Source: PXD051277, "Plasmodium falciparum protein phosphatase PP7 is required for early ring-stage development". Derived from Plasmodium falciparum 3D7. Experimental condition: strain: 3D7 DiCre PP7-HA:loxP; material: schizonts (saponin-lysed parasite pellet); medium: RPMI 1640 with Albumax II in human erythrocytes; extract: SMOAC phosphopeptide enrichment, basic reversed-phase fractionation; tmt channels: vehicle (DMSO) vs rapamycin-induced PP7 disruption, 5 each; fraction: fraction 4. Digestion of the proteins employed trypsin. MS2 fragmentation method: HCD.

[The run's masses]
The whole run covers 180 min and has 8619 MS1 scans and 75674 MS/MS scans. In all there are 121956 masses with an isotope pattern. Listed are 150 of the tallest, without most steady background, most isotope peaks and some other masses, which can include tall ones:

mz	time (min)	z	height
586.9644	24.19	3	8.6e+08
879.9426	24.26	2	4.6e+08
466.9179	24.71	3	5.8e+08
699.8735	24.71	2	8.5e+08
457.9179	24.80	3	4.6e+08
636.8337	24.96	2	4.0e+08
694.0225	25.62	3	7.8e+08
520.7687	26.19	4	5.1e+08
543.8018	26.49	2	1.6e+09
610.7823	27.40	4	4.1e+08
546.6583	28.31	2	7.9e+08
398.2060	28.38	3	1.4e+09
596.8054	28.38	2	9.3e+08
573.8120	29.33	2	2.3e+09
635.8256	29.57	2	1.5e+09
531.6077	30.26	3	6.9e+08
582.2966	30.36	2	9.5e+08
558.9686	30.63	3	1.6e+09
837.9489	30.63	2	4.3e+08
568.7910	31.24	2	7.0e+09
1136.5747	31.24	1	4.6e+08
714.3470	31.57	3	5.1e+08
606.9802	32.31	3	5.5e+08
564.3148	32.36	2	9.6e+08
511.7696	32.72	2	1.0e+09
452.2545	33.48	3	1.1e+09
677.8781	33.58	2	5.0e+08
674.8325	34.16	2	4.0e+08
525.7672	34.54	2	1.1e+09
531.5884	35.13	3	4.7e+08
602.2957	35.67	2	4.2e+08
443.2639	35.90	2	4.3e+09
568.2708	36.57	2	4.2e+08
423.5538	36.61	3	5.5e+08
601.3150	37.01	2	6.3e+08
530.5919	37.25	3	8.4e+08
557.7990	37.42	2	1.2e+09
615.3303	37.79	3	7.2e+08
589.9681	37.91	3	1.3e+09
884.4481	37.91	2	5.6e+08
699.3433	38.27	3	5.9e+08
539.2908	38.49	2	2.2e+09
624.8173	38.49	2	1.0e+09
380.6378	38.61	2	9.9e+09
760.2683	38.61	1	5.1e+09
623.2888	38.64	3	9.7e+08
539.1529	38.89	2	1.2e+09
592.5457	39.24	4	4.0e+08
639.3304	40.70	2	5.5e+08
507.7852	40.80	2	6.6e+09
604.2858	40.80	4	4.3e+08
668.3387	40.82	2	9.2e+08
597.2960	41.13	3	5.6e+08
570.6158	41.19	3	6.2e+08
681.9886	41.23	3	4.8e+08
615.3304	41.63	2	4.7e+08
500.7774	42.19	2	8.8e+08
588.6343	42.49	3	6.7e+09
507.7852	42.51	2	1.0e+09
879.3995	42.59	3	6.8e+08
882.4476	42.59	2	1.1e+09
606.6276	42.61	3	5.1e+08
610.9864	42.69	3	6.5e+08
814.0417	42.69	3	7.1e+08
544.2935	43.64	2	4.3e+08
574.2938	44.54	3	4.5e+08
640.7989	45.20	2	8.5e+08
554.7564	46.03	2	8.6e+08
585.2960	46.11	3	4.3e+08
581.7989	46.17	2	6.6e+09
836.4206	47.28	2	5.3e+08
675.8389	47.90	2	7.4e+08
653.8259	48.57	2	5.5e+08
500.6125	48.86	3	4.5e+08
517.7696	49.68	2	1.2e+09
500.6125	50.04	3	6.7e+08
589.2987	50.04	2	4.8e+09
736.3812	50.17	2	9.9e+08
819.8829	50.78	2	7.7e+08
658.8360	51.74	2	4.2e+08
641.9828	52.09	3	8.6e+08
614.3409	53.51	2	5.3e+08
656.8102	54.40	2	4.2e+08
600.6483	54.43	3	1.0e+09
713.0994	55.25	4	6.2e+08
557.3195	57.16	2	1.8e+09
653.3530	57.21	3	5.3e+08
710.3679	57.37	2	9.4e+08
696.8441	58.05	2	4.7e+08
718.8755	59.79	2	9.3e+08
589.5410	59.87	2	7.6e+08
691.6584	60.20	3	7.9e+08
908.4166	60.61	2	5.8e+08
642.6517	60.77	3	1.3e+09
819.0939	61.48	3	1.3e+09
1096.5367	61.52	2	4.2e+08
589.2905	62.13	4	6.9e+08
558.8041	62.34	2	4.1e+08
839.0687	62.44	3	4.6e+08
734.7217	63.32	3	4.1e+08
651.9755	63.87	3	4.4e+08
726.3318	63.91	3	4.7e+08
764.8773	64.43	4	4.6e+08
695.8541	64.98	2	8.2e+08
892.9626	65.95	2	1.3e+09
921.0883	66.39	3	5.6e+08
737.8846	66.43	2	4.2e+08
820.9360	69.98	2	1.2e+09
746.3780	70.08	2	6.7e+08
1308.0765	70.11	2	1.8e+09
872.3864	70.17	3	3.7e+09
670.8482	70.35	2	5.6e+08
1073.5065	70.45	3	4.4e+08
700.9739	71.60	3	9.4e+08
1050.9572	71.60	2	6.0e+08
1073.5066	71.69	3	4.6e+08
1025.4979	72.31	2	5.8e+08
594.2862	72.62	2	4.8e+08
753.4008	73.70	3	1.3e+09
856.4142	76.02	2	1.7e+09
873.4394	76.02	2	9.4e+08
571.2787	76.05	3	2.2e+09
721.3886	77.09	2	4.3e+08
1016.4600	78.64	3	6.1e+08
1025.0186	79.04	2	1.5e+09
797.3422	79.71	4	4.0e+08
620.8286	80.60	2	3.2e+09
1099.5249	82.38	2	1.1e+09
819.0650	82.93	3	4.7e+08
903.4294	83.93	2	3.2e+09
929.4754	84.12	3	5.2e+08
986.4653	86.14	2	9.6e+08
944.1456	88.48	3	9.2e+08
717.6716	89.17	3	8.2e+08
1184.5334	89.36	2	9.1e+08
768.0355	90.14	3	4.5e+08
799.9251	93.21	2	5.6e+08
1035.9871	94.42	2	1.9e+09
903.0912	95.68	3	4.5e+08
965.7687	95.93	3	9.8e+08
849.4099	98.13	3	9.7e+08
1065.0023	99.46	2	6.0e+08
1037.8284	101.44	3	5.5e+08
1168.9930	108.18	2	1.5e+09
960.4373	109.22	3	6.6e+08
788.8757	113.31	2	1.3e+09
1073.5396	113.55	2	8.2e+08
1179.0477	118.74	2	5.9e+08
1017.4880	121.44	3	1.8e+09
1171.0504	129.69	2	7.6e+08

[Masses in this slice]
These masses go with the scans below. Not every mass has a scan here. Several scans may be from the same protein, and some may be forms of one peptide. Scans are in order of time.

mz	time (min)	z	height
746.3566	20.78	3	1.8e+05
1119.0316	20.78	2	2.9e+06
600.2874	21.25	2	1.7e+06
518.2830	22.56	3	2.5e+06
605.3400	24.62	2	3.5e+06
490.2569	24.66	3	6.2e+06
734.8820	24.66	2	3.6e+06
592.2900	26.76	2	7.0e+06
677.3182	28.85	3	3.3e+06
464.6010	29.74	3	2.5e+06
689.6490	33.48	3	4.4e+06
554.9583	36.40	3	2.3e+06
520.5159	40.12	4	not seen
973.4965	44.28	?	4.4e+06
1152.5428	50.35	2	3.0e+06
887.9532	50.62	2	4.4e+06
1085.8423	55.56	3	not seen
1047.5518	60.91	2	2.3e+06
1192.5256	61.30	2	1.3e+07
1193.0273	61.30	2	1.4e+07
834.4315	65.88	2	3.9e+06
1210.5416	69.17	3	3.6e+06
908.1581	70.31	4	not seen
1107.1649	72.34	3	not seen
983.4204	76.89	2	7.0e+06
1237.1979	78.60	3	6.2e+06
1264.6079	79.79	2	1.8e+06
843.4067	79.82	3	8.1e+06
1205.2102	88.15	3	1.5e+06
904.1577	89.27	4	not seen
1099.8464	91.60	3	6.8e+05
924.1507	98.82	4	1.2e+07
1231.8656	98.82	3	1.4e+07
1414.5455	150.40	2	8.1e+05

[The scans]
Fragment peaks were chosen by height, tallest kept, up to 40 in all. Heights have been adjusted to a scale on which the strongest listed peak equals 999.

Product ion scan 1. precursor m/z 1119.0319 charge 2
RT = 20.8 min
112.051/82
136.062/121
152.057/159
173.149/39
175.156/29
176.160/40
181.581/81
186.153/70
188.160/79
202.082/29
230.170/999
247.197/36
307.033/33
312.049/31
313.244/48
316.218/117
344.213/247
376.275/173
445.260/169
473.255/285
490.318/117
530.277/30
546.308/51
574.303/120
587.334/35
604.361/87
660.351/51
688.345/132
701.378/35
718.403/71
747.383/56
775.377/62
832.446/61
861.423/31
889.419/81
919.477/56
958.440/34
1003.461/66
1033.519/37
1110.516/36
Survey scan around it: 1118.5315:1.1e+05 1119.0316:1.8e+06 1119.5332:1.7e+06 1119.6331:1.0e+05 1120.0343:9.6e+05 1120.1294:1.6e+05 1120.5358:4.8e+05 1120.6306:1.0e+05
Fragment assignments: internal-NS 202.08; tag ion 230.17; a1 316.22; b1 344.21; y1 376.28; a2 445.26; b2 473.26; y2 490.32; a3 546.31; b3 574.30; y3-NH3 587.33; y3 604.36; a4 660.35; b4 688.35; y4-NH3 701.38; y4 718.40; a5 747.38; b5 775.38; y5 832.45; a6 861.42; b6 889.42; y6 919.48; b7 1003.46; y7 1033.52; p-NH3++ 1110.52
Hits: {"[TMT6plex]-NETNSNNNSNSNNNNK[TMT6plex]": "99%"}

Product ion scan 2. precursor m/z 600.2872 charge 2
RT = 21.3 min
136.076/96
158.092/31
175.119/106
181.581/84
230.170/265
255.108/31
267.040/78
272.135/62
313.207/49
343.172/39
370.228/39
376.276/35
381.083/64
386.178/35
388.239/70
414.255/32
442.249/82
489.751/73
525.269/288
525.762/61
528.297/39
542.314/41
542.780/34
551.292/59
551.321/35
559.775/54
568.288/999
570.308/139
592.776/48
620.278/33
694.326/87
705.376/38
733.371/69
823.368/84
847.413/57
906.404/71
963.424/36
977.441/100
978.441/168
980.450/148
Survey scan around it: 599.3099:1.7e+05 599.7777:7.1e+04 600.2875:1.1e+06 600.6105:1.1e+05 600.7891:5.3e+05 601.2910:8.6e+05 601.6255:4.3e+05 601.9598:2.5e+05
Fragment assignments: imm. Y 136.08; y1-NH3 158.09; y1 175.12; tag ion 230.17; y2-NH3 272.14; y3-NH3 386.18; b2-CH4SO 442.25; p-CH4SO++ 568.29; b3-CH4SO 570.31; y5 694.33; b4-CH4SO 733.37; y6 823.37; b5-CH4SO 847.41
Hits: {"[TMT6plex]-M[Oxidation]EQYNNR": "90%"}

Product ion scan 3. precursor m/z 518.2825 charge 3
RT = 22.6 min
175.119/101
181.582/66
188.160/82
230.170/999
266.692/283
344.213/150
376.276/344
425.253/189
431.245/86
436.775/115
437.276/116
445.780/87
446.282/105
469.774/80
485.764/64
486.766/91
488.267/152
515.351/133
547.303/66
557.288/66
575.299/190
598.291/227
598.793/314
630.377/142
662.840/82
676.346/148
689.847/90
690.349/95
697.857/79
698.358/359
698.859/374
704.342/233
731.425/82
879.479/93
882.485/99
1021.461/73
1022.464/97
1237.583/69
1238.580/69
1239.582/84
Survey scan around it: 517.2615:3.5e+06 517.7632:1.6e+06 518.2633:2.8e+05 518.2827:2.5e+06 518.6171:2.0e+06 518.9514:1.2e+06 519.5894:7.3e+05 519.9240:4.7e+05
Fragment assignments: tag ion 230.17; y2++ 266.69; b1 344.21; y1 376.28; y5++ 425.25; b2 431.25; b3 488.27; y2-NH3 515.35; a4 547.30; b4-H2O 557.29; b4 575.30; y3-NH3 630.38; a5 676.35; b5 704.34; y4-NH3 731.43; b8 1021.46
Hits: {"[TMT6plex]-NSGSETTDRK[TMT6plex]": "99%"}

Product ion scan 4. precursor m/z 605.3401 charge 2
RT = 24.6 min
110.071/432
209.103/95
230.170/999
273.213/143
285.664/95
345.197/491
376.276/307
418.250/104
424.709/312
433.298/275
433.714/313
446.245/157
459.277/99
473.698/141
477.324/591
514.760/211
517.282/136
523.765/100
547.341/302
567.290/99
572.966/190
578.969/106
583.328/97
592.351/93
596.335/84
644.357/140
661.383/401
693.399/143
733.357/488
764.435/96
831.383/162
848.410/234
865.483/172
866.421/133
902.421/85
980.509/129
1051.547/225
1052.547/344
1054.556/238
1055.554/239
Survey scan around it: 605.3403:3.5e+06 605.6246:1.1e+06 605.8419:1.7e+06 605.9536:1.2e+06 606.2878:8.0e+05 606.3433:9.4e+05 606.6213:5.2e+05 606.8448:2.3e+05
Fragment assignments: tag ion 230.17; b1 345.20; y1 376.28; a2 418.25; b2 446.25; y2 477.32; b3 517.28; y3 592.35; p-H2O++ 596.34; y4 693.40; b5 733.36; y5 764.44; y6 865.48
Hits: {"[TMT6plex]-DTATDTK[TMT6plex]": "99%"}

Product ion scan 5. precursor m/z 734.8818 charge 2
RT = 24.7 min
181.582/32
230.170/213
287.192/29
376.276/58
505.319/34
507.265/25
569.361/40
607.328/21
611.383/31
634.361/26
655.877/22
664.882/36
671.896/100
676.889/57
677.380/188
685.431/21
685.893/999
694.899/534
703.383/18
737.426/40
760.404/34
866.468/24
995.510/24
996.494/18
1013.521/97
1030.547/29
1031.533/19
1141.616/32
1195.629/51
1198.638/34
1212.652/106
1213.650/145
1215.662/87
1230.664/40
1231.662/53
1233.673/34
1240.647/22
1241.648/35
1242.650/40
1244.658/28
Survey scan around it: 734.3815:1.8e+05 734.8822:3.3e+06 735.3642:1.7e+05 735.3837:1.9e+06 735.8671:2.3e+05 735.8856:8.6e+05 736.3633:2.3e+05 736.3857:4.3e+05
Fragment assignments: tag ion 230.17; b1 287.19; y1 376.28; y2 505.32; b4 611.38; y3 634.36; p-H3PO4++ 685.89; y4-H3PO4 703.38; b6-H3PO4 737.43; y5-H3PO4 760.40; b7-H3PO4 866.47; b8-H3PO4 995.51
Hits: {"[TMT6plex]-GPARGS[Phospho]EEK[TMT6plex]": "95%"}

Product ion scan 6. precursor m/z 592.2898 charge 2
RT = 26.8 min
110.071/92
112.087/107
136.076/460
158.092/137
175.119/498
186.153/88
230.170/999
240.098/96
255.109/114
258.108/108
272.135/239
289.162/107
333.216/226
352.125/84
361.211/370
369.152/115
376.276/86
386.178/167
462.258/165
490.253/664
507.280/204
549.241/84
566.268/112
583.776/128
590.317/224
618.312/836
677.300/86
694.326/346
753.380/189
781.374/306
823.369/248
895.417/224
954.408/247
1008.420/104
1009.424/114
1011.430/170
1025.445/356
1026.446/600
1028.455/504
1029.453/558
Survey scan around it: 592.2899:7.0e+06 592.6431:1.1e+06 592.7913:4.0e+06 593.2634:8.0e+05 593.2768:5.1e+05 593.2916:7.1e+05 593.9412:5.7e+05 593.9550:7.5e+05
Relative to scan 2, this peptide measures about 15.99 Da lighter. The peaks in common include that scan's y1, y5 and y6.
Fragment assignments: imm. R-NH3 112.09; imm. Y 136.08; y1-NH3 158.09; y1 175.12; tag ion 230.17; internal-EQ-H2O 240.10; internal-EQ 258.11; y2-NH3 272.14; y2 289.16; a1 333.22; b1 361.21; y3-NH3 386.18; a2 462.26; b2 490.25; y4-NH3 549.24; y4 566.27; p-NH3++ 583.78; a3 590.32; b3 618.31; y5-NH3 677.30; y5 694.33; a4 753.38; b4 781.37; y6 823.37; b5 895.42
Hits: {"[TMT6plex]-MEQYNNR": "99%"}

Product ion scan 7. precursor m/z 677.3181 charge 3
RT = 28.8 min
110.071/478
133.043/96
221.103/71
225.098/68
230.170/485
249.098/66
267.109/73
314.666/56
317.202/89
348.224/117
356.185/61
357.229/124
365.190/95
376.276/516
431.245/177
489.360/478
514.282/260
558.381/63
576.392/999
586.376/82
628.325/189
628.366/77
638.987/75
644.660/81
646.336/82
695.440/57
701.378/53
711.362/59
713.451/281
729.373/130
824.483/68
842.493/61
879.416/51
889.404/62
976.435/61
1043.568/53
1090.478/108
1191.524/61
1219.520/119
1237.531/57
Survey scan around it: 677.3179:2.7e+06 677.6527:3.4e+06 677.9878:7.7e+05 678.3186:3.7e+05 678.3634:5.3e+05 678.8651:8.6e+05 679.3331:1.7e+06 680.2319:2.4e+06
Fragment assignments: imm. H 110.07; imm. C(cam) 133.04; internal-HS 225.10; tag ion 230.17; internal-EH-H2O 249.10; internal-EH 267.11; b1 317.20; y4-H2O++ 348.22; y4++ 357.23; y1 376.28; b2 431.25; y2 489.36; b3-H3PO4 514.28; y3-H2O 558.38; y3 576.39; b4-H3PO4 628.33; p-H3PO4+++ 644.66; y4-H2O 695.44; y4 713.45; b5-H3PO4 729.37; y5-H2O 824.48; y5 842.49; b6-H3PO4 889.40; b7-H3PO4 976.44; y7 1043.57; b8-H3PO4 1090.48; b9-H3PO4 1219.52
Hits: {"[TMT6plex]-SNT[Phospho]NTC[Carbamidomethyl]SNEHSLK[TMT6plex]": "55%", "[TMT6plex]-SNTNT[Phospho]C[Carbamidomethyl]SNEHSLK[TMT6plex]": "45%"}
Same sequence; the site is what is uncertain.

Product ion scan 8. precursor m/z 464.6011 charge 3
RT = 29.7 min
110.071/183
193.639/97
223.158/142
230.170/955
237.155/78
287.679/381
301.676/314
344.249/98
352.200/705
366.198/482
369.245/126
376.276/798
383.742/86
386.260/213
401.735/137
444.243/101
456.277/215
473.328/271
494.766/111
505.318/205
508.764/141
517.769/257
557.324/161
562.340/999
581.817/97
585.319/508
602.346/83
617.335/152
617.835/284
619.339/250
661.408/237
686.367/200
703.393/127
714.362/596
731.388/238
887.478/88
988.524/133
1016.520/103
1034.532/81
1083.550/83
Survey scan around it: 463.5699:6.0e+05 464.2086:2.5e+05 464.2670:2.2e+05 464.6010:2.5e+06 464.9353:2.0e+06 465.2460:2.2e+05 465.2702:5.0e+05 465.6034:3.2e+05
Fragment assignments: b1++ 193.64; tag ion 230.17; b2++ 237.16; b3++ 301.68; b4++ 366.20; y1 376.28; b6++ 444.24; b2-NH3 456.28; y2 505.32; b7++ 508.76; y3 562.34; b3-NH3 585.32; b3 602.35; y4 661.41; a4 703.39; b4-NH3 714.36; b4 731.39; b6 887.48; y7-H2O 988.52; b7 1016.52
Hits: {"[TMT6plex]-RSEEVGEK[TMT6plex]": "99%"}

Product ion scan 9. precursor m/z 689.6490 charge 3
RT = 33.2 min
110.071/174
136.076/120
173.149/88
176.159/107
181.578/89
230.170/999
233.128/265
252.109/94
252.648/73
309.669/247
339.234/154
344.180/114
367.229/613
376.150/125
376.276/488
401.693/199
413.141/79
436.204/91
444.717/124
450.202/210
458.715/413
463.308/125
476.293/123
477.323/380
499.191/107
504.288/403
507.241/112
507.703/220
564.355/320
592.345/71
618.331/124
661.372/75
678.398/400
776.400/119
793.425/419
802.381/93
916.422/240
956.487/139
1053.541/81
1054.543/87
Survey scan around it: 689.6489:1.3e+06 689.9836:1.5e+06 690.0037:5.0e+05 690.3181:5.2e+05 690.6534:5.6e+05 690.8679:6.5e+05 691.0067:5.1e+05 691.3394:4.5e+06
Fragment assignments: imm. H 110.07; imm. Y 136.08; tag ion 230.17; internal-HN 252.11; b2++ 252.65; b3++ 309.67; a1 339.23; b4-H3PO4++ 344.18; b1 367.23; internal-PYD 376.15; y1 376.28; b5-H3PO4++ 401.69; b6-H3PO4++ 458.72; a2 476.29; y2 477.32; b6-NH3++ 499.19; b2 504.29; b7-H3PO4++ 507.24; b6++ 507.70; y3 564.36; b3 618.33; y4-NH3 661.37; y4 678.40; y5-NH3 776.40; y5 793.43; b5-H3PO4 802.38; b6-H3PO4 916.42; y6 956.49; y7 1053.54; y7 isotope 1054.54
Hits: {"[TMT6plex]-HHNS[Phospho]DNPYDNSTK[TMT6plex]": "99%"}

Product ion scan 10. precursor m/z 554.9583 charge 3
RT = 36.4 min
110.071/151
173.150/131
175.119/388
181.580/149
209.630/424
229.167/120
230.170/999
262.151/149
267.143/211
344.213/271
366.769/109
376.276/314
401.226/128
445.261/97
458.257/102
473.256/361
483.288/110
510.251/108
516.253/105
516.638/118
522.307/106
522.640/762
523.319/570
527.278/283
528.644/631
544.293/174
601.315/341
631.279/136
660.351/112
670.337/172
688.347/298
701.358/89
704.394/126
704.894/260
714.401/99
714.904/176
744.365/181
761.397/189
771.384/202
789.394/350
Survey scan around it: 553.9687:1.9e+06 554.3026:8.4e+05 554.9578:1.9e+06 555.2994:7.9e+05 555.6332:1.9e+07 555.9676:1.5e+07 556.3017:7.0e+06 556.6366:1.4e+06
Fragment assignments: y1 175.12; y3++ 209.63; tag ion 230.17; y4++ 267.14; b1 344.21; y3-NH3 401.23; a2 445.26; b2 473.26; y4-NH3 516.25; b3 544.29; b4 601.32; y5-NH3 631.28; a5 660.35; b5-H2O 670.34; b5 688.35; y6-NH3 744.37; y6 761.40; b6-H2O 771.38; b6 789.39
Hits: {"[TMT6plex]-NEAGSTILDDSRR": "99%"}

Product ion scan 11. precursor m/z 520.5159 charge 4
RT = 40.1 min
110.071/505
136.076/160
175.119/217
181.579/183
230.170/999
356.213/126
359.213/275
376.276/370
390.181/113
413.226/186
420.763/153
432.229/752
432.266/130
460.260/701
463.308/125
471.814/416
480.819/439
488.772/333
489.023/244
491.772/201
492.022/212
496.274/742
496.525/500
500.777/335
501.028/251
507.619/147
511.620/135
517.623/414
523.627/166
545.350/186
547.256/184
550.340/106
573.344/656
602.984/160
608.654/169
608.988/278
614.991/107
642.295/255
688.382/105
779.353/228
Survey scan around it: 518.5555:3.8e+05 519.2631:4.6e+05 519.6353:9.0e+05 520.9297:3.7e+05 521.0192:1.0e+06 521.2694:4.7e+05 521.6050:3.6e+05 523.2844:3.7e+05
Fragment assignments: imm. H 110.07; y1 175.12; tag ion 230.17; b1 359.21; y6++ 390.18; y3 413.23; a2 432.27; b2 460.26; a3 545.35; b3 573.34; y5 642.30; y6 779.35
Hits: {"[TMT6plex]-ETLISENNGLHNDTHR": "90%"}

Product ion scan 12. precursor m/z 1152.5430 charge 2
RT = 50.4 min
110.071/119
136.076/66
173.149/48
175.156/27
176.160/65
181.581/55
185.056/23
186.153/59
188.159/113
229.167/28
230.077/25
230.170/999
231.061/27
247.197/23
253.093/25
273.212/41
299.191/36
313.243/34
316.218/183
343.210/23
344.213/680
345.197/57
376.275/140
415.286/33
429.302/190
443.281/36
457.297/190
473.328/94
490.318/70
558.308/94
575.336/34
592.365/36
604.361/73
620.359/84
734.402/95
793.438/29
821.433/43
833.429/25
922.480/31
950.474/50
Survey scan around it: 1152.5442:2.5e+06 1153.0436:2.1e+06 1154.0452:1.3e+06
Fragment assignments: imm. Y 136.08; internal-ND 230.08; tag ion 230.17; a1 316.22; b1 344.21; y1 376.28; a2 429.30; b2 457.30; y2 490.32; a3 592.37; y3 604.36; b3 620.36; b4 734.40; a5 793.44; b5 821.43; y5 833.43; a6 922.48; b6 950.47
Hits: {"[TMT6plex]-NIYNSEYENDNDNNK[TMT6plex]": "99%"}

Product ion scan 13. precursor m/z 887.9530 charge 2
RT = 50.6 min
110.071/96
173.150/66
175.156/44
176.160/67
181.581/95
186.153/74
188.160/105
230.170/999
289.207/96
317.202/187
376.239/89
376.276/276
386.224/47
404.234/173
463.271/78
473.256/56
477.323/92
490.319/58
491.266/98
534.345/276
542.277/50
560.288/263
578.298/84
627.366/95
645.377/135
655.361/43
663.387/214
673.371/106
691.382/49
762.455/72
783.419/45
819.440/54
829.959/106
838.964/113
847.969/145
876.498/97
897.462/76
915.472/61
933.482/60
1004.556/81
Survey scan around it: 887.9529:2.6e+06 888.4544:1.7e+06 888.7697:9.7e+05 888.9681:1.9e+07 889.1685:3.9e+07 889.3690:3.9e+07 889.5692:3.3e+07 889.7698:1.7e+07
Fragment assignments: tag ion 230.17; a1 289.21; b1 317.20; a2 376.24; y1 376.28; b2-H2O 386.22; b2 404.23; a3 463.27; b3-H2O 473.26; y2 477.32; b3 491.27; y3 534.35; b4-H3PO4 560.29; y4-H2O 645.38; y4 663.39; b5-H3PO4 673.37; y5 762.46; p-H3PO4++ 838.96; y6 876.50; b7-H3PO4 915.47; y7 1004.56
Hits: {"[TMT6plex]-SSSS[Phospho]IQNVEGTK[TMT6plex]": "95%"}

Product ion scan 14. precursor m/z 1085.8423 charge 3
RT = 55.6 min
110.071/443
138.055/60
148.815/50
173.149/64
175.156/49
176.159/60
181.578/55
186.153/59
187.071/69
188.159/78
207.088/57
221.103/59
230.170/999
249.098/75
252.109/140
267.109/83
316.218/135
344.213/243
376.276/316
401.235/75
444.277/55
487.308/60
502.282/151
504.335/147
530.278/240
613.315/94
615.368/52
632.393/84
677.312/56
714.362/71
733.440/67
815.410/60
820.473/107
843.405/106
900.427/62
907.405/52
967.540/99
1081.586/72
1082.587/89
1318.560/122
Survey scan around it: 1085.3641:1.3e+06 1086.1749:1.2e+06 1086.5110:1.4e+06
Fragment assignments: imm. H 110.07; internal-GE 187.07; tag ion 230.17; internal-EH-H2O 249.10; internal-HN 252.11; internal-EH 267.11; a1 316.22; b1 344.21; y1 376.28; b2 401.24; y2-NH3 487.31; a3 502.28; y2 504.34; b3 530.28; b4-CH4SO 613.32; y3-NH3 615.37; y3 632.39; b4 677.31; b5-CH4SO 714.36; y4 733.44; y5 820.47; b6-CH4SO 843.41; b7-CH4SO 900.43; b6 907.41; y6 967.54; y7 1081.59; y7 isotope 1082.59; b11-CH4SO 1318.56
Hits: {"[TMT6plex]-NGEM[Oxidation]TEGSESDVGELQEHNFSTQQK[TMT6plex]": "99%"}

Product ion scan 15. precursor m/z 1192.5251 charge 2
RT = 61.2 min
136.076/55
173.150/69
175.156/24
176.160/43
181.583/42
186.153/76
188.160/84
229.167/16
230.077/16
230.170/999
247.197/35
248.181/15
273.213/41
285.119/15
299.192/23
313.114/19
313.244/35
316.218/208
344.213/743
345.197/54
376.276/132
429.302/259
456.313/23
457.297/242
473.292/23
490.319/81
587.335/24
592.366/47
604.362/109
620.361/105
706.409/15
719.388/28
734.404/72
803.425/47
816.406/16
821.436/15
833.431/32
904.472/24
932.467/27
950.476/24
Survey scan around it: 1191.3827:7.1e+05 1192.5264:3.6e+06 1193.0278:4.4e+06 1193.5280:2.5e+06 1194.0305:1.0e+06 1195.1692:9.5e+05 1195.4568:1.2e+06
Compared with scan 12, the neutral mass is about 79.96 Da heavier. Recurring here: scan 12's b3, b4, b5, b6, y1, y2, y3 and y5.
Fragment assignments: imm. Y 136.08; internal-ND 230.08; tag ion 230.17; a1 316.22; b1 344.21; y1 376.28; a2 429.30; b2 457.30; y2-NH3 473.29; y2 490.32; y3-NH3 587.34; a3 592.37; y3 604.36; b3 620.36; a4 706.41; y4 719.39; b4 734.40; b5-H2O 803.43; y5-NH3 816.41; b5 821.44; y5 833.43; b6-H2O 932.47; b6 950.48
Hits: {"[TMT6plex]-NIYNSEY[Phospho]ENDNDNNK[TMT6plex]": "98%"}

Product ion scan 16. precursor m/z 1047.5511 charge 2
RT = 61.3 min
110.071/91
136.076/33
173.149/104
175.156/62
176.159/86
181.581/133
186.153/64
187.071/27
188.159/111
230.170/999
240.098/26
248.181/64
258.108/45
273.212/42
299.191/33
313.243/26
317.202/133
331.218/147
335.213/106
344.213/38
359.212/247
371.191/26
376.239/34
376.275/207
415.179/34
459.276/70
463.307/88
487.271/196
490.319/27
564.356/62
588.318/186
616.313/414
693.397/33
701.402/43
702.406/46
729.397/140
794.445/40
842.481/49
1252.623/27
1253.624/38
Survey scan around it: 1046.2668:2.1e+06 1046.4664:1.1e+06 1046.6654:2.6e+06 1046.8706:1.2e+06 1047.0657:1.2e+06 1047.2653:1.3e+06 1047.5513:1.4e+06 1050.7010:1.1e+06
Fragment assignments: internal-GE 187.07; tag ion 230.17; internal-QE-H2O 240.10; internal-QE 258.11; a1 331.22; b1 359.21; internal-QEI 371.19; y1 376.28; a2 459.28; y2 463.31; b2 487.27; y3 564.36; a3 588.32; b3 616.31; y4 693.40; a4 701.40; b4 729.40; y5 794.45; b5 842.48; y11 1252.62; y11 isotope 1253.62
Hits: {"[TMT6plex]-EQEILGGGESATETSK[TMT6plex]": "99%"}

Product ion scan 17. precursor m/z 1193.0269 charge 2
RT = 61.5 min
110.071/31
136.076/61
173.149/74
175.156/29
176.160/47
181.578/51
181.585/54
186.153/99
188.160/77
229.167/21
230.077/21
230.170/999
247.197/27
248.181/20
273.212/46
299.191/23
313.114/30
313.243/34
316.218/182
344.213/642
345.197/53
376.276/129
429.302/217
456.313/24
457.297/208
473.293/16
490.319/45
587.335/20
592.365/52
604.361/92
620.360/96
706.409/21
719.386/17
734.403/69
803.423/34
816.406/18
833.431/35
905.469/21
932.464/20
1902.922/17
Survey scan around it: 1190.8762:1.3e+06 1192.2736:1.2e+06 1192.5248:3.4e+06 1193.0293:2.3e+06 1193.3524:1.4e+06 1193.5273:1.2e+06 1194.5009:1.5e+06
Fragment assignments: imm. Y 136.08; internal-ND 230.08; tag ion 230.17; a1 316.22; b1 344.21; y1 376.28; a2 429.30; b2 457.30; y2-NH3 473.29; y2 490.32; y3-NH3 587.34; a3 592.37; y3 604.36; b3 620.36; a4 706.41; y4 719.39; b4 734.40; b5-H3PO4 803.42; y5-NH3 816.41; y5 833.43; b6-H3PO4 932.46
Hits: {"[TMT6plex]-NIYNS[Phospho]EYENDNDNNK[TMT6plex] with an M+1 precursor": "70%", "[TMT6plex]-NIYNSEY[Phospho]ENDNDNNK[TMT6plex] with an M+1 precursor": "25%"}
Same sequence; the site is what is uncertain.

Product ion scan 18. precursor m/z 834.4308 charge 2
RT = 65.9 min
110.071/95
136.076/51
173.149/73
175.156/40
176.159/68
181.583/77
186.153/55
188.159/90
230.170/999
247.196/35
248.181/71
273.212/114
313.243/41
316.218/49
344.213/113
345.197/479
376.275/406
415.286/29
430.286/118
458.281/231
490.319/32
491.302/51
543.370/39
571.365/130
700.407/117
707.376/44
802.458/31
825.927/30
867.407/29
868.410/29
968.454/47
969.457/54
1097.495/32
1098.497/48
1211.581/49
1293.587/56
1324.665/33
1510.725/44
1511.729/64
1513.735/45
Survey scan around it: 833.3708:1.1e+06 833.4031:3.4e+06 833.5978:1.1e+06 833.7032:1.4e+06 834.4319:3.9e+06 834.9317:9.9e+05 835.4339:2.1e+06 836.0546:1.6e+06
Fragment assignments: tag ion 230.17; b1 345.20; y1 376.28; a2 430.29; b2 458.28; y2 491.30; a3 543.37; b3 571.37; b4 700.41; y4 707.38; y5 867.41; y5 isotope 868.41; y6 968.45; y6 isotope 969.46; y7 1097.50
Hits: {"[TMT6plex]-DLLETC[Carbamidomethyl]SEDK[TMT6plex]": "99%"}

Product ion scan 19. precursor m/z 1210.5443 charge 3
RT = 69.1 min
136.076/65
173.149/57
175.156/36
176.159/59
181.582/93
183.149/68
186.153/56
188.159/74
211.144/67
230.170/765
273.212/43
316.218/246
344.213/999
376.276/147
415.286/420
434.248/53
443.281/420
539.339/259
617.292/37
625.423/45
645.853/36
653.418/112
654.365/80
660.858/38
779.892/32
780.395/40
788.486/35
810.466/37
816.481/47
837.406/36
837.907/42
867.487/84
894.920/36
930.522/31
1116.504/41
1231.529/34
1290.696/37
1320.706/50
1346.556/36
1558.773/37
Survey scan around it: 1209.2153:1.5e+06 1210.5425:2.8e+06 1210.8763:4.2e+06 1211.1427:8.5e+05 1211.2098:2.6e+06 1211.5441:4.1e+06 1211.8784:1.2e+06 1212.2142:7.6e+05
Fragment assignments: imm. Y 136.08; internal-PL-CO 183.15; internal-PL 211.14; tag ion 230.17; a1 316.22; b1 344.21; y1 376.28; a2 415.29; b2 443.28; y2 539.34; internal-PLYNE 617.29; a4 625.42; b4 653.42; y3 654.37; b11++ 779.89; b11++ isotope 780.40; a5 788.49; y4 810.47; b5 816.48; b12++ 837.41; b12++ isotope 837.91; b13++ 894.92; b6 930.52; b11 1558.77
Hits: {"[TMT6plex]-NVPLYNERNNDDDEDDGISS[Phospho]TM[Oxidation]RDYK[TMT6plex]": "40%", "[TMT6plex]-NVPLYNERNNDDDEDDGIS[Phospho]STM[Oxidation]RDYK[TMT6plex]": "30%", "[TMT6plex]-NVPLYNERNNDDDEDDGISST[Phospho]M[Oxidation]RDYK[TMT6plex]": "20%"}
Same sequence; the site is what is uncertain.

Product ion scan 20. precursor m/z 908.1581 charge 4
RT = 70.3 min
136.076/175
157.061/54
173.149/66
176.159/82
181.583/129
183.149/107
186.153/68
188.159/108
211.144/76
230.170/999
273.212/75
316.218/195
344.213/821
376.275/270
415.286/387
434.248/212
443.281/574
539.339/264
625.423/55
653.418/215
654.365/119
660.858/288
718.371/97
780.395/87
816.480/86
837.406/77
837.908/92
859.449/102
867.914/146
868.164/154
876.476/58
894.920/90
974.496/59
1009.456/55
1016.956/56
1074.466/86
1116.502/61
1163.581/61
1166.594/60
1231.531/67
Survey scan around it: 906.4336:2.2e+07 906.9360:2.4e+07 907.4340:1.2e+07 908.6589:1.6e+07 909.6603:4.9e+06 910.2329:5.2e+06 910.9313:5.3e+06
Fragment assignments: imm. Y 136.08; internal-PL-CO 183.15; internal-PL 211.14; tag ion 230.17; a1 316.22; b1 344.21; y1 376.28; a2 415.29; b2 443.28; y2 539.34; a4 625.42; b4 653.42; y3 654.37; b5 816.48; b12++ 837.41; b12++ isotope 837.91; b13++ 894.92; b15++ 1016.96; b16++ 1074.47
Hits: {"[TMT6plex]-NVPLYNERNNDDDEDDGISS[Phospho]TM[Oxidation]RDYK[TMT6plex]": "35%", "[TMT6plex]-NVPLYNERNNDDDEDDGIS[Phospho]STM[Oxidation]RDYK[TMT6plex]": "30%", "[TMT6plex]-NVPLYNERNNDDDEDDGISST[Phospho]M[Oxidation]RDYK[TMT6plex]": "20%"}
Same sequence; the site is what is uncertain.

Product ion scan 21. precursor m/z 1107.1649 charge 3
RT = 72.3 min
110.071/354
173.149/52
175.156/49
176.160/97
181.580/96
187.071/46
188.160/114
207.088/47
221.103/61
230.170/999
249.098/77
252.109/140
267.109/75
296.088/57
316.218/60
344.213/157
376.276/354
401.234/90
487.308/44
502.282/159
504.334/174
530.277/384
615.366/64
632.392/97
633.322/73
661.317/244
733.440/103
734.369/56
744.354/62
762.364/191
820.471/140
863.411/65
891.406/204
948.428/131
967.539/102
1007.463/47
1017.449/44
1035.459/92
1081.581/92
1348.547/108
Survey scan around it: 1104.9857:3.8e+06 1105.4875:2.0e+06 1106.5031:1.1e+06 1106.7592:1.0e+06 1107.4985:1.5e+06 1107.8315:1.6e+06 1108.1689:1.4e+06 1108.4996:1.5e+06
Against scan 14, the neutral mass is about 63.97 Da heavier. Shared peaks include that scan's b3, y1, y2, y3, y4, y5, y6 and y7.
Fragment assignments: imm. H 110.07; internal-GE 187.07; tag ion 230.17; internal-EH-H2O 249.10; internal-HN 252.11; internal-EH 267.11; a1 316.22; b1 344.21; y1 376.28; b2 401.23; y2-NH3 487.31; a3 502.28; y2 504.33; b3 530.28; y3-NH3 615.37; y3 632.39; a4 633.32; b4 661.32; y4 733.44; a5 734.37; b5-H2O 744.35; b5 762.36; y5 820.47; a6 863.41; b6 891.41; b7 948.43; y6 967.54; a8 1007.46; b8-H2O 1017.45; b8 1035.46; y7 1081.58; b11-H3PO4 1348.55
Hits: {"[TMT6plex]-NGEMTEGSES[Phospho]DVGELQEHNFSTQQK[TMT6plex]": "95%"}

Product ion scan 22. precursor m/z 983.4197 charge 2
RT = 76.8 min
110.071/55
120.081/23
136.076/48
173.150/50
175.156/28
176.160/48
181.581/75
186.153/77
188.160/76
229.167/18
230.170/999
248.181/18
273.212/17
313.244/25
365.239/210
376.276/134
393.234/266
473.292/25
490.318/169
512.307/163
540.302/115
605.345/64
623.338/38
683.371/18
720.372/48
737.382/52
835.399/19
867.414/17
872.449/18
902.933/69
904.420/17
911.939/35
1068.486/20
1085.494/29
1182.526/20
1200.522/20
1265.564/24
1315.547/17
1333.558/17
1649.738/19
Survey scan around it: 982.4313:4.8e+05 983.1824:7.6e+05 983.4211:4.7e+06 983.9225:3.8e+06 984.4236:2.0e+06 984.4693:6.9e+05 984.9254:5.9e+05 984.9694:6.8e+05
Fragment assignments: imm. F 120.08; imm. Y 136.08; tag ion 230.17; a1 365.24; y1 376.28; b1 393.23; y2-NH3 473.29; y2 490.32; a2 512.31; b2 540.30; y3 605.35; b3-CH4SO 623.34; y4 720.37; b4-CH4SO 737.38; y5 835.40; y6-H3PO4 904.42
Hits: {"[TMT6plex]-YFM[Oxidation]NYS[Phospho]DDDNK[TMT6plex]": "80%", "[TMT6plex]-YFM[Oxidation]NY[Phospho]SDDDNK[TMT6plex]": "15%"}
Same sequence; the site is what is uncertain.

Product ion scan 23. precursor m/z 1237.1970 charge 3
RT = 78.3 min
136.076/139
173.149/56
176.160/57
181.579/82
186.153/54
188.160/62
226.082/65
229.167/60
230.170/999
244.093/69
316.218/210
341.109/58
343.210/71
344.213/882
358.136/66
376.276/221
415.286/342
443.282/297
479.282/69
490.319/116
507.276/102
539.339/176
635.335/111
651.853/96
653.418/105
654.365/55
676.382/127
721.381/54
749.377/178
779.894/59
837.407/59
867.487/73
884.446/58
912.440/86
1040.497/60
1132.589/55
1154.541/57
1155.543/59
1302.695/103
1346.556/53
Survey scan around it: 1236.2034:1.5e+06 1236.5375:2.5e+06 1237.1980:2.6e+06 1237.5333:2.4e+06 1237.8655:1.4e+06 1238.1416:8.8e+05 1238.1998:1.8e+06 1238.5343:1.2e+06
Fragment assignments: imm. Y 136.08; internal-NE-H2O 226.08; tag ion 230.17; internal-NE 244.09; a1 316.22; b1 344.21; y1 376.28; a2 415.29; b2 443.28; y2 539.34; b4 653.42; y3 654.37; b11++ 779.89; b12++ 837.41
Hits: {"[TMT6plex]-NVPLYNERNNDDDEDDGIS[Phospho]S[Phospho]TM[Oxidation]RDYK[TMT6plex]": "40%", "[TMT6plex]-NVPLYNERNNDDDEDDGISS[Phospho]T[Phospho]M[Oxidation]RDYK[TMT6plex]": "25%", "[TMT6plex]-NVPLYNERNNDDDEDDGIS[Phospho]ST[Phospho]M[Oxidation]RDYK[TMT6plex]": "25%"}
Same sequence; the site is what is uncertain.

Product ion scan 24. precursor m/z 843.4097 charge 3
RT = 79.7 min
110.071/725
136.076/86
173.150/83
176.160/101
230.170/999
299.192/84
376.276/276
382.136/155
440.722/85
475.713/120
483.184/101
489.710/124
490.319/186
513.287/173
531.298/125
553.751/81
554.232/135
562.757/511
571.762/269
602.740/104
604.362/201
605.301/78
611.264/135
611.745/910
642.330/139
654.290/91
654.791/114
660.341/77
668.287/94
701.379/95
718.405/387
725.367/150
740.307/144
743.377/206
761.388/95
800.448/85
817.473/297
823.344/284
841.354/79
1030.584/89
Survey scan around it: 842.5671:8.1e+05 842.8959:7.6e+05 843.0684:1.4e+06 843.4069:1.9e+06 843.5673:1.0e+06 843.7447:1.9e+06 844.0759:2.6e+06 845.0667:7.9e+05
Fragment assignments: imm. H 110.07; imm. Y 136.08; tag ion 230.17; y1 376.28; internal-HED 382.14; b6-H3PO4++ 440.72; internal-DETH 483.18; b6++ 489.71; y2 490.32; b3-H3PO4 513.29; b7++ 554.23; b8-H3PO4++ 562.76; b8-H2O++ 602.74; y3 604.36; b3 611.26; b8++ 611.75; b4-H3PO4 642.33; b9++ 668.29; y4-NH3 701.38; y4 718.41; b4 740.31; b5-H3PO4 743.38; y5-NH3 800.45; y5 817.47; b5-H2O 823.34; b5 841.35; y7 1030.58
Hits: {"[TMT6plex]-S[Phospho]VDETHEDIYNVVNNNK[TMT6plex]": "99%"}

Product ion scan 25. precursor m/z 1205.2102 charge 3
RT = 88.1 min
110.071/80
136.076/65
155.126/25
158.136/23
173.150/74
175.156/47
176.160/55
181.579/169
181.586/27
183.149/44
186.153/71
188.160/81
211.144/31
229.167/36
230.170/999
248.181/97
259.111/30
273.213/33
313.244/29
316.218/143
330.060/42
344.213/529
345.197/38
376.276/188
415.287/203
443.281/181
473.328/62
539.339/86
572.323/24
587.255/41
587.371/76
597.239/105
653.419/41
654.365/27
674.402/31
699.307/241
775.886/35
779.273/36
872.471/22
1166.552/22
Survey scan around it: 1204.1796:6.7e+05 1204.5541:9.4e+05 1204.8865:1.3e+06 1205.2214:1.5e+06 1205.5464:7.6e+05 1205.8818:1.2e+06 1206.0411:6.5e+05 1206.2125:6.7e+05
Fragment assignments: imm. Y 136.08; tag ion 230.17; a1 316.22; b1 344.21; y1 376.28; a2 415.29; b2 443.28; y2 539.34; b4 653.42; y3 654.37
Hits: {"[TMT6plex]-NVPLY[Phospho]NERNNDDDEDDGISSTMRDYK[TMT6plex]": "15%", "[TMT6plex]-NVPLYNERNNDDDEDDGISS[Phospho]TMRDYK[TMT6plex]": "15%", "[TMT6plex]-NVPLYNERNNDDDEDDGIS[Phospho]STMRDYK[TMT6plex]": "15%", "[TMT6plex]-NVPLYNERNNDDDEDDGISST[Phospho]MRDYK[TMT6plex]": "10%"}
Same sequence; the site is what is uncertain.

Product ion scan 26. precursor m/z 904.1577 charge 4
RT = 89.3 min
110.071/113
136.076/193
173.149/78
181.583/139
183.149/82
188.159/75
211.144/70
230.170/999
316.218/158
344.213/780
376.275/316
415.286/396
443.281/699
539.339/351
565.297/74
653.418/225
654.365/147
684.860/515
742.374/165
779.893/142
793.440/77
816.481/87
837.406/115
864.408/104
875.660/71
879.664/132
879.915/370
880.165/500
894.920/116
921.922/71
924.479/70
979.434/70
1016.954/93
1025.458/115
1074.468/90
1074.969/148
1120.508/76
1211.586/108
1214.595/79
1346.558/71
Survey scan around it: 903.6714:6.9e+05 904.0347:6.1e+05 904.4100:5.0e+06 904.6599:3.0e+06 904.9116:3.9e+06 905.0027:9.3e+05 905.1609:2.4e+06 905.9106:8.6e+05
Fragment assignments: imm. Y 136.08; internal-PL-CO 183.15; internal-PL 211.14; tag ion 230.17; a1 316.22; b1 344.21; y1 376.28; a2 415.29; b2 443.28; y2 539.34; y7++ 565.30; b4 653.42; y3 654.37; y10-H3PO4++ 684.86; y11-H3PO4++ 742.37; b11++ 779.89; y4-NH3 793.44; b5 816.48; b12++ 837.41; y13-H3PO4++ 864.41; p-H3PO4++++ 879.66; p-H3PO4++++ isotope 879.92; p-H3PO4++++ 2nd isotope 880.17; b13++ 894.92; y14-H3PO4++ 921.92; y5-NH3 924.48; y15-H3PO4++ 979.43; b15++ 1016.95; b16++ 1074.47; b16++ isotope 1074.97
Hits: {"[TMT6plex]-NVPLYNERNNDDDEDDGIS[Phospho]STMRDYK[TMT6plex]": "80%", "[TMT6plex]-NVPLYNERNNDDDEDDGISS[Phospho]TMRDYK[TMT6plex]": "10%", "[TMT6plex]-NVPLYNERNNDDDEDDGISST[Phospho]MRDYK[TMT6plex]": "5%"}
Same sequence; the site is what is uncertain.

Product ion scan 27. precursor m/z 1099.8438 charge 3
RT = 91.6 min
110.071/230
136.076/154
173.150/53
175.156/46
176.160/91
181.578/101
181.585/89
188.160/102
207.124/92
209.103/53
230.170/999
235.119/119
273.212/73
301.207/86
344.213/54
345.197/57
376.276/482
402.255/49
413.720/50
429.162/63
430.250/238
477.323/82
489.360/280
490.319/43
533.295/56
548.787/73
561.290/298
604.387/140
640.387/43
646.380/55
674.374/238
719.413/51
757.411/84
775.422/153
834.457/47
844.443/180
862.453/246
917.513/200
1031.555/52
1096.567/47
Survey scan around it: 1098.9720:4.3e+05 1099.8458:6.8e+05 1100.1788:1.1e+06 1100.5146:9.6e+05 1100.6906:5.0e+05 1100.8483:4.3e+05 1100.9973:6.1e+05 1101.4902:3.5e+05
Fragment assignments: imm. H 110.07; internal-PH-CO 207.12; internal-HA 209.10; tag ion 230.17; internal-PH 235.12; a1 273.21; b1 301.21; y1 376.28; a2 402.26; internal-PTDD 429.16; b2 430.25; y2 489.36; a3 533.30; b8++ 548.79; b3 561.29; y3 604.39; a4 646.38; b4 674.37; y4 719.41; b5-H2O 757.41; b5 775.42; a6 834.46; b6-H2O 844.44; b6 862.45; y6 917.51; y7 1031.56; b8 1096.57
Hits: {"[TMT6plex]-AEMLTSPHATDNSESES[Phospho]GLNPTDDIK[TMT6plex]": "30%", "[TMT6plex]-AEMLTSPHATDNSES[Phospho]ESGLNPTDDIK[TMT6plex]": "25%", "[TMT6plex]-AEMLTSPHATDNS[Phospho]ESESGLNPTDDIK[TMT6plex]": "25%", "[TMT6plex]-AEMLTSPHAT[Phospho]DNSESESGLNPTDDIK[TMT6plex]": "20%"}
Same sequence; the site is what is uncertain.

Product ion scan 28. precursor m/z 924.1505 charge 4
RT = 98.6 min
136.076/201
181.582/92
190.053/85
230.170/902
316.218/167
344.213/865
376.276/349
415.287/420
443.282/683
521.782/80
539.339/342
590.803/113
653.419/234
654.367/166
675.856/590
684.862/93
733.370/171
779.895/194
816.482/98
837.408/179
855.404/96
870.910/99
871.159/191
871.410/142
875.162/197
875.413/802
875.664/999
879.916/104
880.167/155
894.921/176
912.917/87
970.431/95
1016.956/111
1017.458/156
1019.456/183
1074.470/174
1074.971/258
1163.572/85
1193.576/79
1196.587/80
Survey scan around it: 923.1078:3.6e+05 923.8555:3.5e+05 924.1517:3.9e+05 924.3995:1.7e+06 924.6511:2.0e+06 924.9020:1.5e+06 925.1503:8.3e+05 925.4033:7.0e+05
Fragment assignments: imm. Y 136.08; tag ion 230.17; a1 316.22; b1 344.21; y1 376.28; a2 415.29; b2 443.28; y6++ 521.78; y2 539.34; b4 653.42; y3 654.37; b11++ 779.90; b5 816.48; b12++ 837.41; b13++ 894.92; b15++ 1016.96; b15++ isotope 1017.46; b16++ 1074.47; b16++ isotope 1074.97
Hits: {"[TMT6plex]-NVPLYNERNNDDDEDDGIS[Phospho]S[Phospho]TMRDYK[TMT6plex]": "75%", "[TMT6plex]-NVPLYNERNNDDDEDDGISS[Phospho]T[Phospho]MRDYK[TMT6plex]": "10%", "[TMT6plex]-NVPLYNERNNDDDEDDGIS[Phospho]ST[Phospho]MRDYK[TMT6plex]": "10%"}
Same sequence; the site is what is uncertain.

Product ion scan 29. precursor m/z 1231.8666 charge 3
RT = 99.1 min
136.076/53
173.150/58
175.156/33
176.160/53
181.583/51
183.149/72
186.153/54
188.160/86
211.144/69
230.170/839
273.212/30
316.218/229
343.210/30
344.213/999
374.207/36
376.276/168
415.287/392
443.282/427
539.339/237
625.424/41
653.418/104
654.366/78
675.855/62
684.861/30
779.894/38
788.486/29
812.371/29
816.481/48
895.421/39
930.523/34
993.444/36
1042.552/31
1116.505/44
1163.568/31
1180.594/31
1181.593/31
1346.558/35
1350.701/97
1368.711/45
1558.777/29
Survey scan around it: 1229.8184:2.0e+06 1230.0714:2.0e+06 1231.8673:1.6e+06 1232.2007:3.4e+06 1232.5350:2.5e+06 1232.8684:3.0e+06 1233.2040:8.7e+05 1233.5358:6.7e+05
Fragment assignments: imm. Y 136.08; internal-PL-CO 183.15; internal-PL 211.14; tag ion 230.17; a1 316.22; b1 344.21; internal-PLY 374.21; y1 376.28; a2 415.29; b2 443.28; y2 539.34; a4 625.42; b4 653.42; y3 654.37; b11++ 779.89; a5 788.49; b5 816.48; b6 930.52; y6 1042.55; b11 1558.78
Hits: {"[TMT6plex]-NVPLYNERNNDDDEDDGIS[Phospho]S[Phospho]TMRDYK[TMT6plex]": "80%"}

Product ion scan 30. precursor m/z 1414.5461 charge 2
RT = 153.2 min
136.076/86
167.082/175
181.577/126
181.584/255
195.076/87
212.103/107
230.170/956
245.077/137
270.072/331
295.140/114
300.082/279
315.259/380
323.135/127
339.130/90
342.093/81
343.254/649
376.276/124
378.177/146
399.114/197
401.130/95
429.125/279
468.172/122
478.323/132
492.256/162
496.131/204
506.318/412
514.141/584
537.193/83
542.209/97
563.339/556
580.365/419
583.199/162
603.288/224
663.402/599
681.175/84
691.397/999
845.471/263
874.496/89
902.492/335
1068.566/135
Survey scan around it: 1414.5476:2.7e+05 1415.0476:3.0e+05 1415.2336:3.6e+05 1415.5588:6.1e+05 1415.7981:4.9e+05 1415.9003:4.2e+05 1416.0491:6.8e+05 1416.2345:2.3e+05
Fragment assignments: nothing assigned
Hits: unknown

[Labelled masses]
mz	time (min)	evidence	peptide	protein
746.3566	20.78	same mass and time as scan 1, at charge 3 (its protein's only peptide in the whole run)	[TMT6plex]-NETNSNNNSNSNNNNK[TMT6plex]	25S rRNA (uridine-N(3))-methyltransferase BMT5-like domain-containing protein (Q8I1T7) (rests on one peptide)
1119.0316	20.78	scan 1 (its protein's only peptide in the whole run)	[TMT6plex]-NETNSNNNSNSNNNNK[TMT6plex]	25S rRNA (uridine-N(3))-methyltransferase BMT5-like domain-containing protein (Q8I1T7) (rests on one peptide)
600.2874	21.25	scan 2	[TMT6plex]-M[Oxidation]EQYNNR	Erythrocyte binding antigen-181 (Q8I2B4)
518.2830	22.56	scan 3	[TMT6plex]-NSGSETTDRK[TMT6plex]	Erythrocyte binding antigen-181 (Q8I2B4)
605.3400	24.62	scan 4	[TMT6plex]-DTATDTK[TMT6plex]	Erythrocyte binding antigen-181 (Q8I2B4)
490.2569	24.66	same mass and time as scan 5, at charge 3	[TMT6plex]-GPARGS[Phospho]EEK[TMT6plex]	U1 small nuclear ribonucleoprotein 70 kDa homolog, putative (Q8ID37)
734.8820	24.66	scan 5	[TMT6plex]-GPARGS[Phospho]EEK[TMT6plex]	U1 small nuclear ribonucleoprotein 70 kDa homolog, putative (Q8ID37)
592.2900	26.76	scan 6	[TMT6plex]-MEQYNNR	Erythrocyte binding antigen-181 (Q8I2B4)
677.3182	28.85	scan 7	[TMT6plex]-SNT[Phospho]NTC[Carbamidomethyl]SNEHSLK[TMT6plex] (site uncertain)	Erythrocyte binding antigen-181 (Q8I2B4)
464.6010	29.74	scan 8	[TMT6plex]-RSEEVGEK[TMT6plex]	Erythrocyte binding antigen-181 (Q8I2B4)
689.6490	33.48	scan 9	[TMT6plex]-HHNS[Phospho]DNPYDNSTK[TMT6plex]	U1 small nuclear ribonucleoprotein 70 kDa homolog, putative (Q8ID37)
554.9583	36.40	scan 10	[TMT6plex]-NEAGSTILDDSRR	Erythrocyte binding antigen-181 (Q8I2B4)
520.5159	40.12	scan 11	[TMT6plex]-ETLISENNGLHNDTHR	Erythrocyte binding antigen-181 (Q8I2B4)
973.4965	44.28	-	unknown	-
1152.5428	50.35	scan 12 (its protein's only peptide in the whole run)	[TMT6plex]-NIYNSEYENDNDNNK[TMT6plex]	Swt1-like HEPN domain-containing protein (A0A5K1K9G3) (rests on one peptide)
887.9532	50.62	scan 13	[TMT6plex]-SSSS[Phospho]IQNVEGTK[TMT6plex]	Uncharacterized protein (Q8I4R8)
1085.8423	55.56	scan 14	[TMT6plex]-NGEM[Oxidation]TEGSESDVGELQEHNFSTQQK[TMT6plex]	Erythrocyte binding antigen-181 (Q8I2B4)
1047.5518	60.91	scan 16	[TMT6plex]-EQEILGGGESATETSK[TMT6plex]	Erythrocyte binding antigen-181 (Q8I2B4)
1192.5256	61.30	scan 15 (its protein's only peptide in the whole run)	[TMT6plex]-NIYNSEY[Phospho]ENDNDNNK[TMT6plex]	Swt1-like HEPN domain-containing protein (A0A5K1K9G3) (rests on one peptide)
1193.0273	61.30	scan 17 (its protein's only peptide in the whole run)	[TMT6plex]-NIYNS[Phospho]EYENDNDNNK[TMT6plex] with an M+1 precursor (site uncertain)	Swt1-like HEPN domain-containing protein (A0A5K1K9G3) (rests on one peptide)
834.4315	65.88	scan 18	[TMT6plex]-DLLETC[Carbamidomethyl]SEDK[TMT6plex]	Erythrocyte binding antigen-181 (Q8I2B4)
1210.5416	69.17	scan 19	[TMT6plex]-NVPLYNERNNDDDEDDGISS[Phospho]TM[Oxidation]RDYK[TMT6plex] (site uncertain)	U1 small nuclear ribonucleoprotein 70 kDa homolog, putative (Q8ID37)
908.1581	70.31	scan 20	[TMT6plex]-NVPLYNERNNDDDEDDGISS[Phospho]TM[Oxidation]RDYK[TMT6plex] (site uncertain)	U1 small nuclear ribonucleoprotein 70 kDa homolog, putative (Q8ID37)
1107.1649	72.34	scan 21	[TMT6plex]-NGEMTEGSES[Phospho]DVGELQEHNFSTQQK[TMT6plex]	Erythrocyte binding antigen-181 (Q8I2B4)
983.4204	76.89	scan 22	[TMT6plex]-YFM[Oxidation]NYS[Phospho]DDDNK[TMT6plex] (site uncertain)	Uncharacterized protein (Q8I4R8)
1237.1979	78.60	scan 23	[TMT6plex]-NVPLYNERNNDDDEDDGIS[Phospho]S[Phospho]TM[Oxidation]RDYK[TMT6plex] (site uncertain)	U1 small nuclear ribonucleoprotein 70 kDa homolog, putative (Q8ID37)
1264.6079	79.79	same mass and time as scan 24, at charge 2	[TMT6plex]-S[Phospho]VDETHEDIYNVVNNNK[TMT6plex]	Uncharacterized protein (Q8I4R8)
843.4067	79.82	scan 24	[TMT6plex]-S[Phospho]VDETHEDIYNVVNNNK[TMT6plex]	Uncharacterized protein (Q8I4R8)
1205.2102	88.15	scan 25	[TMT6plex]-NVPLY[Phospho]NERNNDDDEDDGISSTMRDYK[TMT6plex] (only a guess)	U1 small nuclear ribonucleoprotein 70 kDa homolog, putative (Q8ID37), if the peptide is right
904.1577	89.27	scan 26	[TMT6plex]-NVPLYNERNNDDDEDDGIS[Phospho]STMRDYK[TMT6plex] (site uncertain)	U1 small nuclear ribonucleoprotein 70 kDa homolog, putative (Q8ID37)
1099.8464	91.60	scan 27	[TMT6plex]-AEMLTSPHATDNSESES[Phospho]GLNPTDDIK[TMT6plex] (site uncertain)	Erythrocyte binding antigen-181 (Q8I2B4)
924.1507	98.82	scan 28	[TMT6plex]-NVPLYNERNNDDDEDDGIS[Phospho]S[Phospho]TMRDYK[TMT6plex] (site uncertain)	U1 small nuclear ribonucleoprotein 70 kDa homolog, putative (Q8ID37)
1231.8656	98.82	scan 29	[TMT6plex]-NVPLYNERNNDDDEDDGIS[Phospho]S[Phospho]TMRDYK[TMT6plex] (uncertain)	U1 small nuclear ribonucleoprotein 70 kDa homolog, putative (Q8ID37), if the peptide is right
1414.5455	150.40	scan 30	unknown	-

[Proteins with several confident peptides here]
- Scans 2, 3, 4, 6, 7, 8, 10, 11, 14, 16, 18, 21 and 27: 11 peptides of Erythrocyte binding antigen-181 (PF3D7_0102500, Q8I2B4). These scans cover residues 167-176, 813-819, 1054-1079, 1087-1102, 1220-1227, 1264-1279, 1295-1332, 1392-1398, 1411-1423 and 1433-1442 of its 1567 residues.
- Scans 5, 9, 19, 20, 23, 26 and 28: 3 peptides of U1 small nuclear ribonucleoprotein 70 kDa homolog, putative (PF3D7_1367100, Q8ID37). These scans cover residues 191-199, 230-255 and 371-383 of its 423 residues. Scans 25 and 29 may belong here too.
- Scans 13, 22 and 24: 3 peptides of Uncharacterized protein (PF3D7_1251600, Q8I4R8). These scans cover residues 199-210, 226-242 and 511-521 of its 712 residues.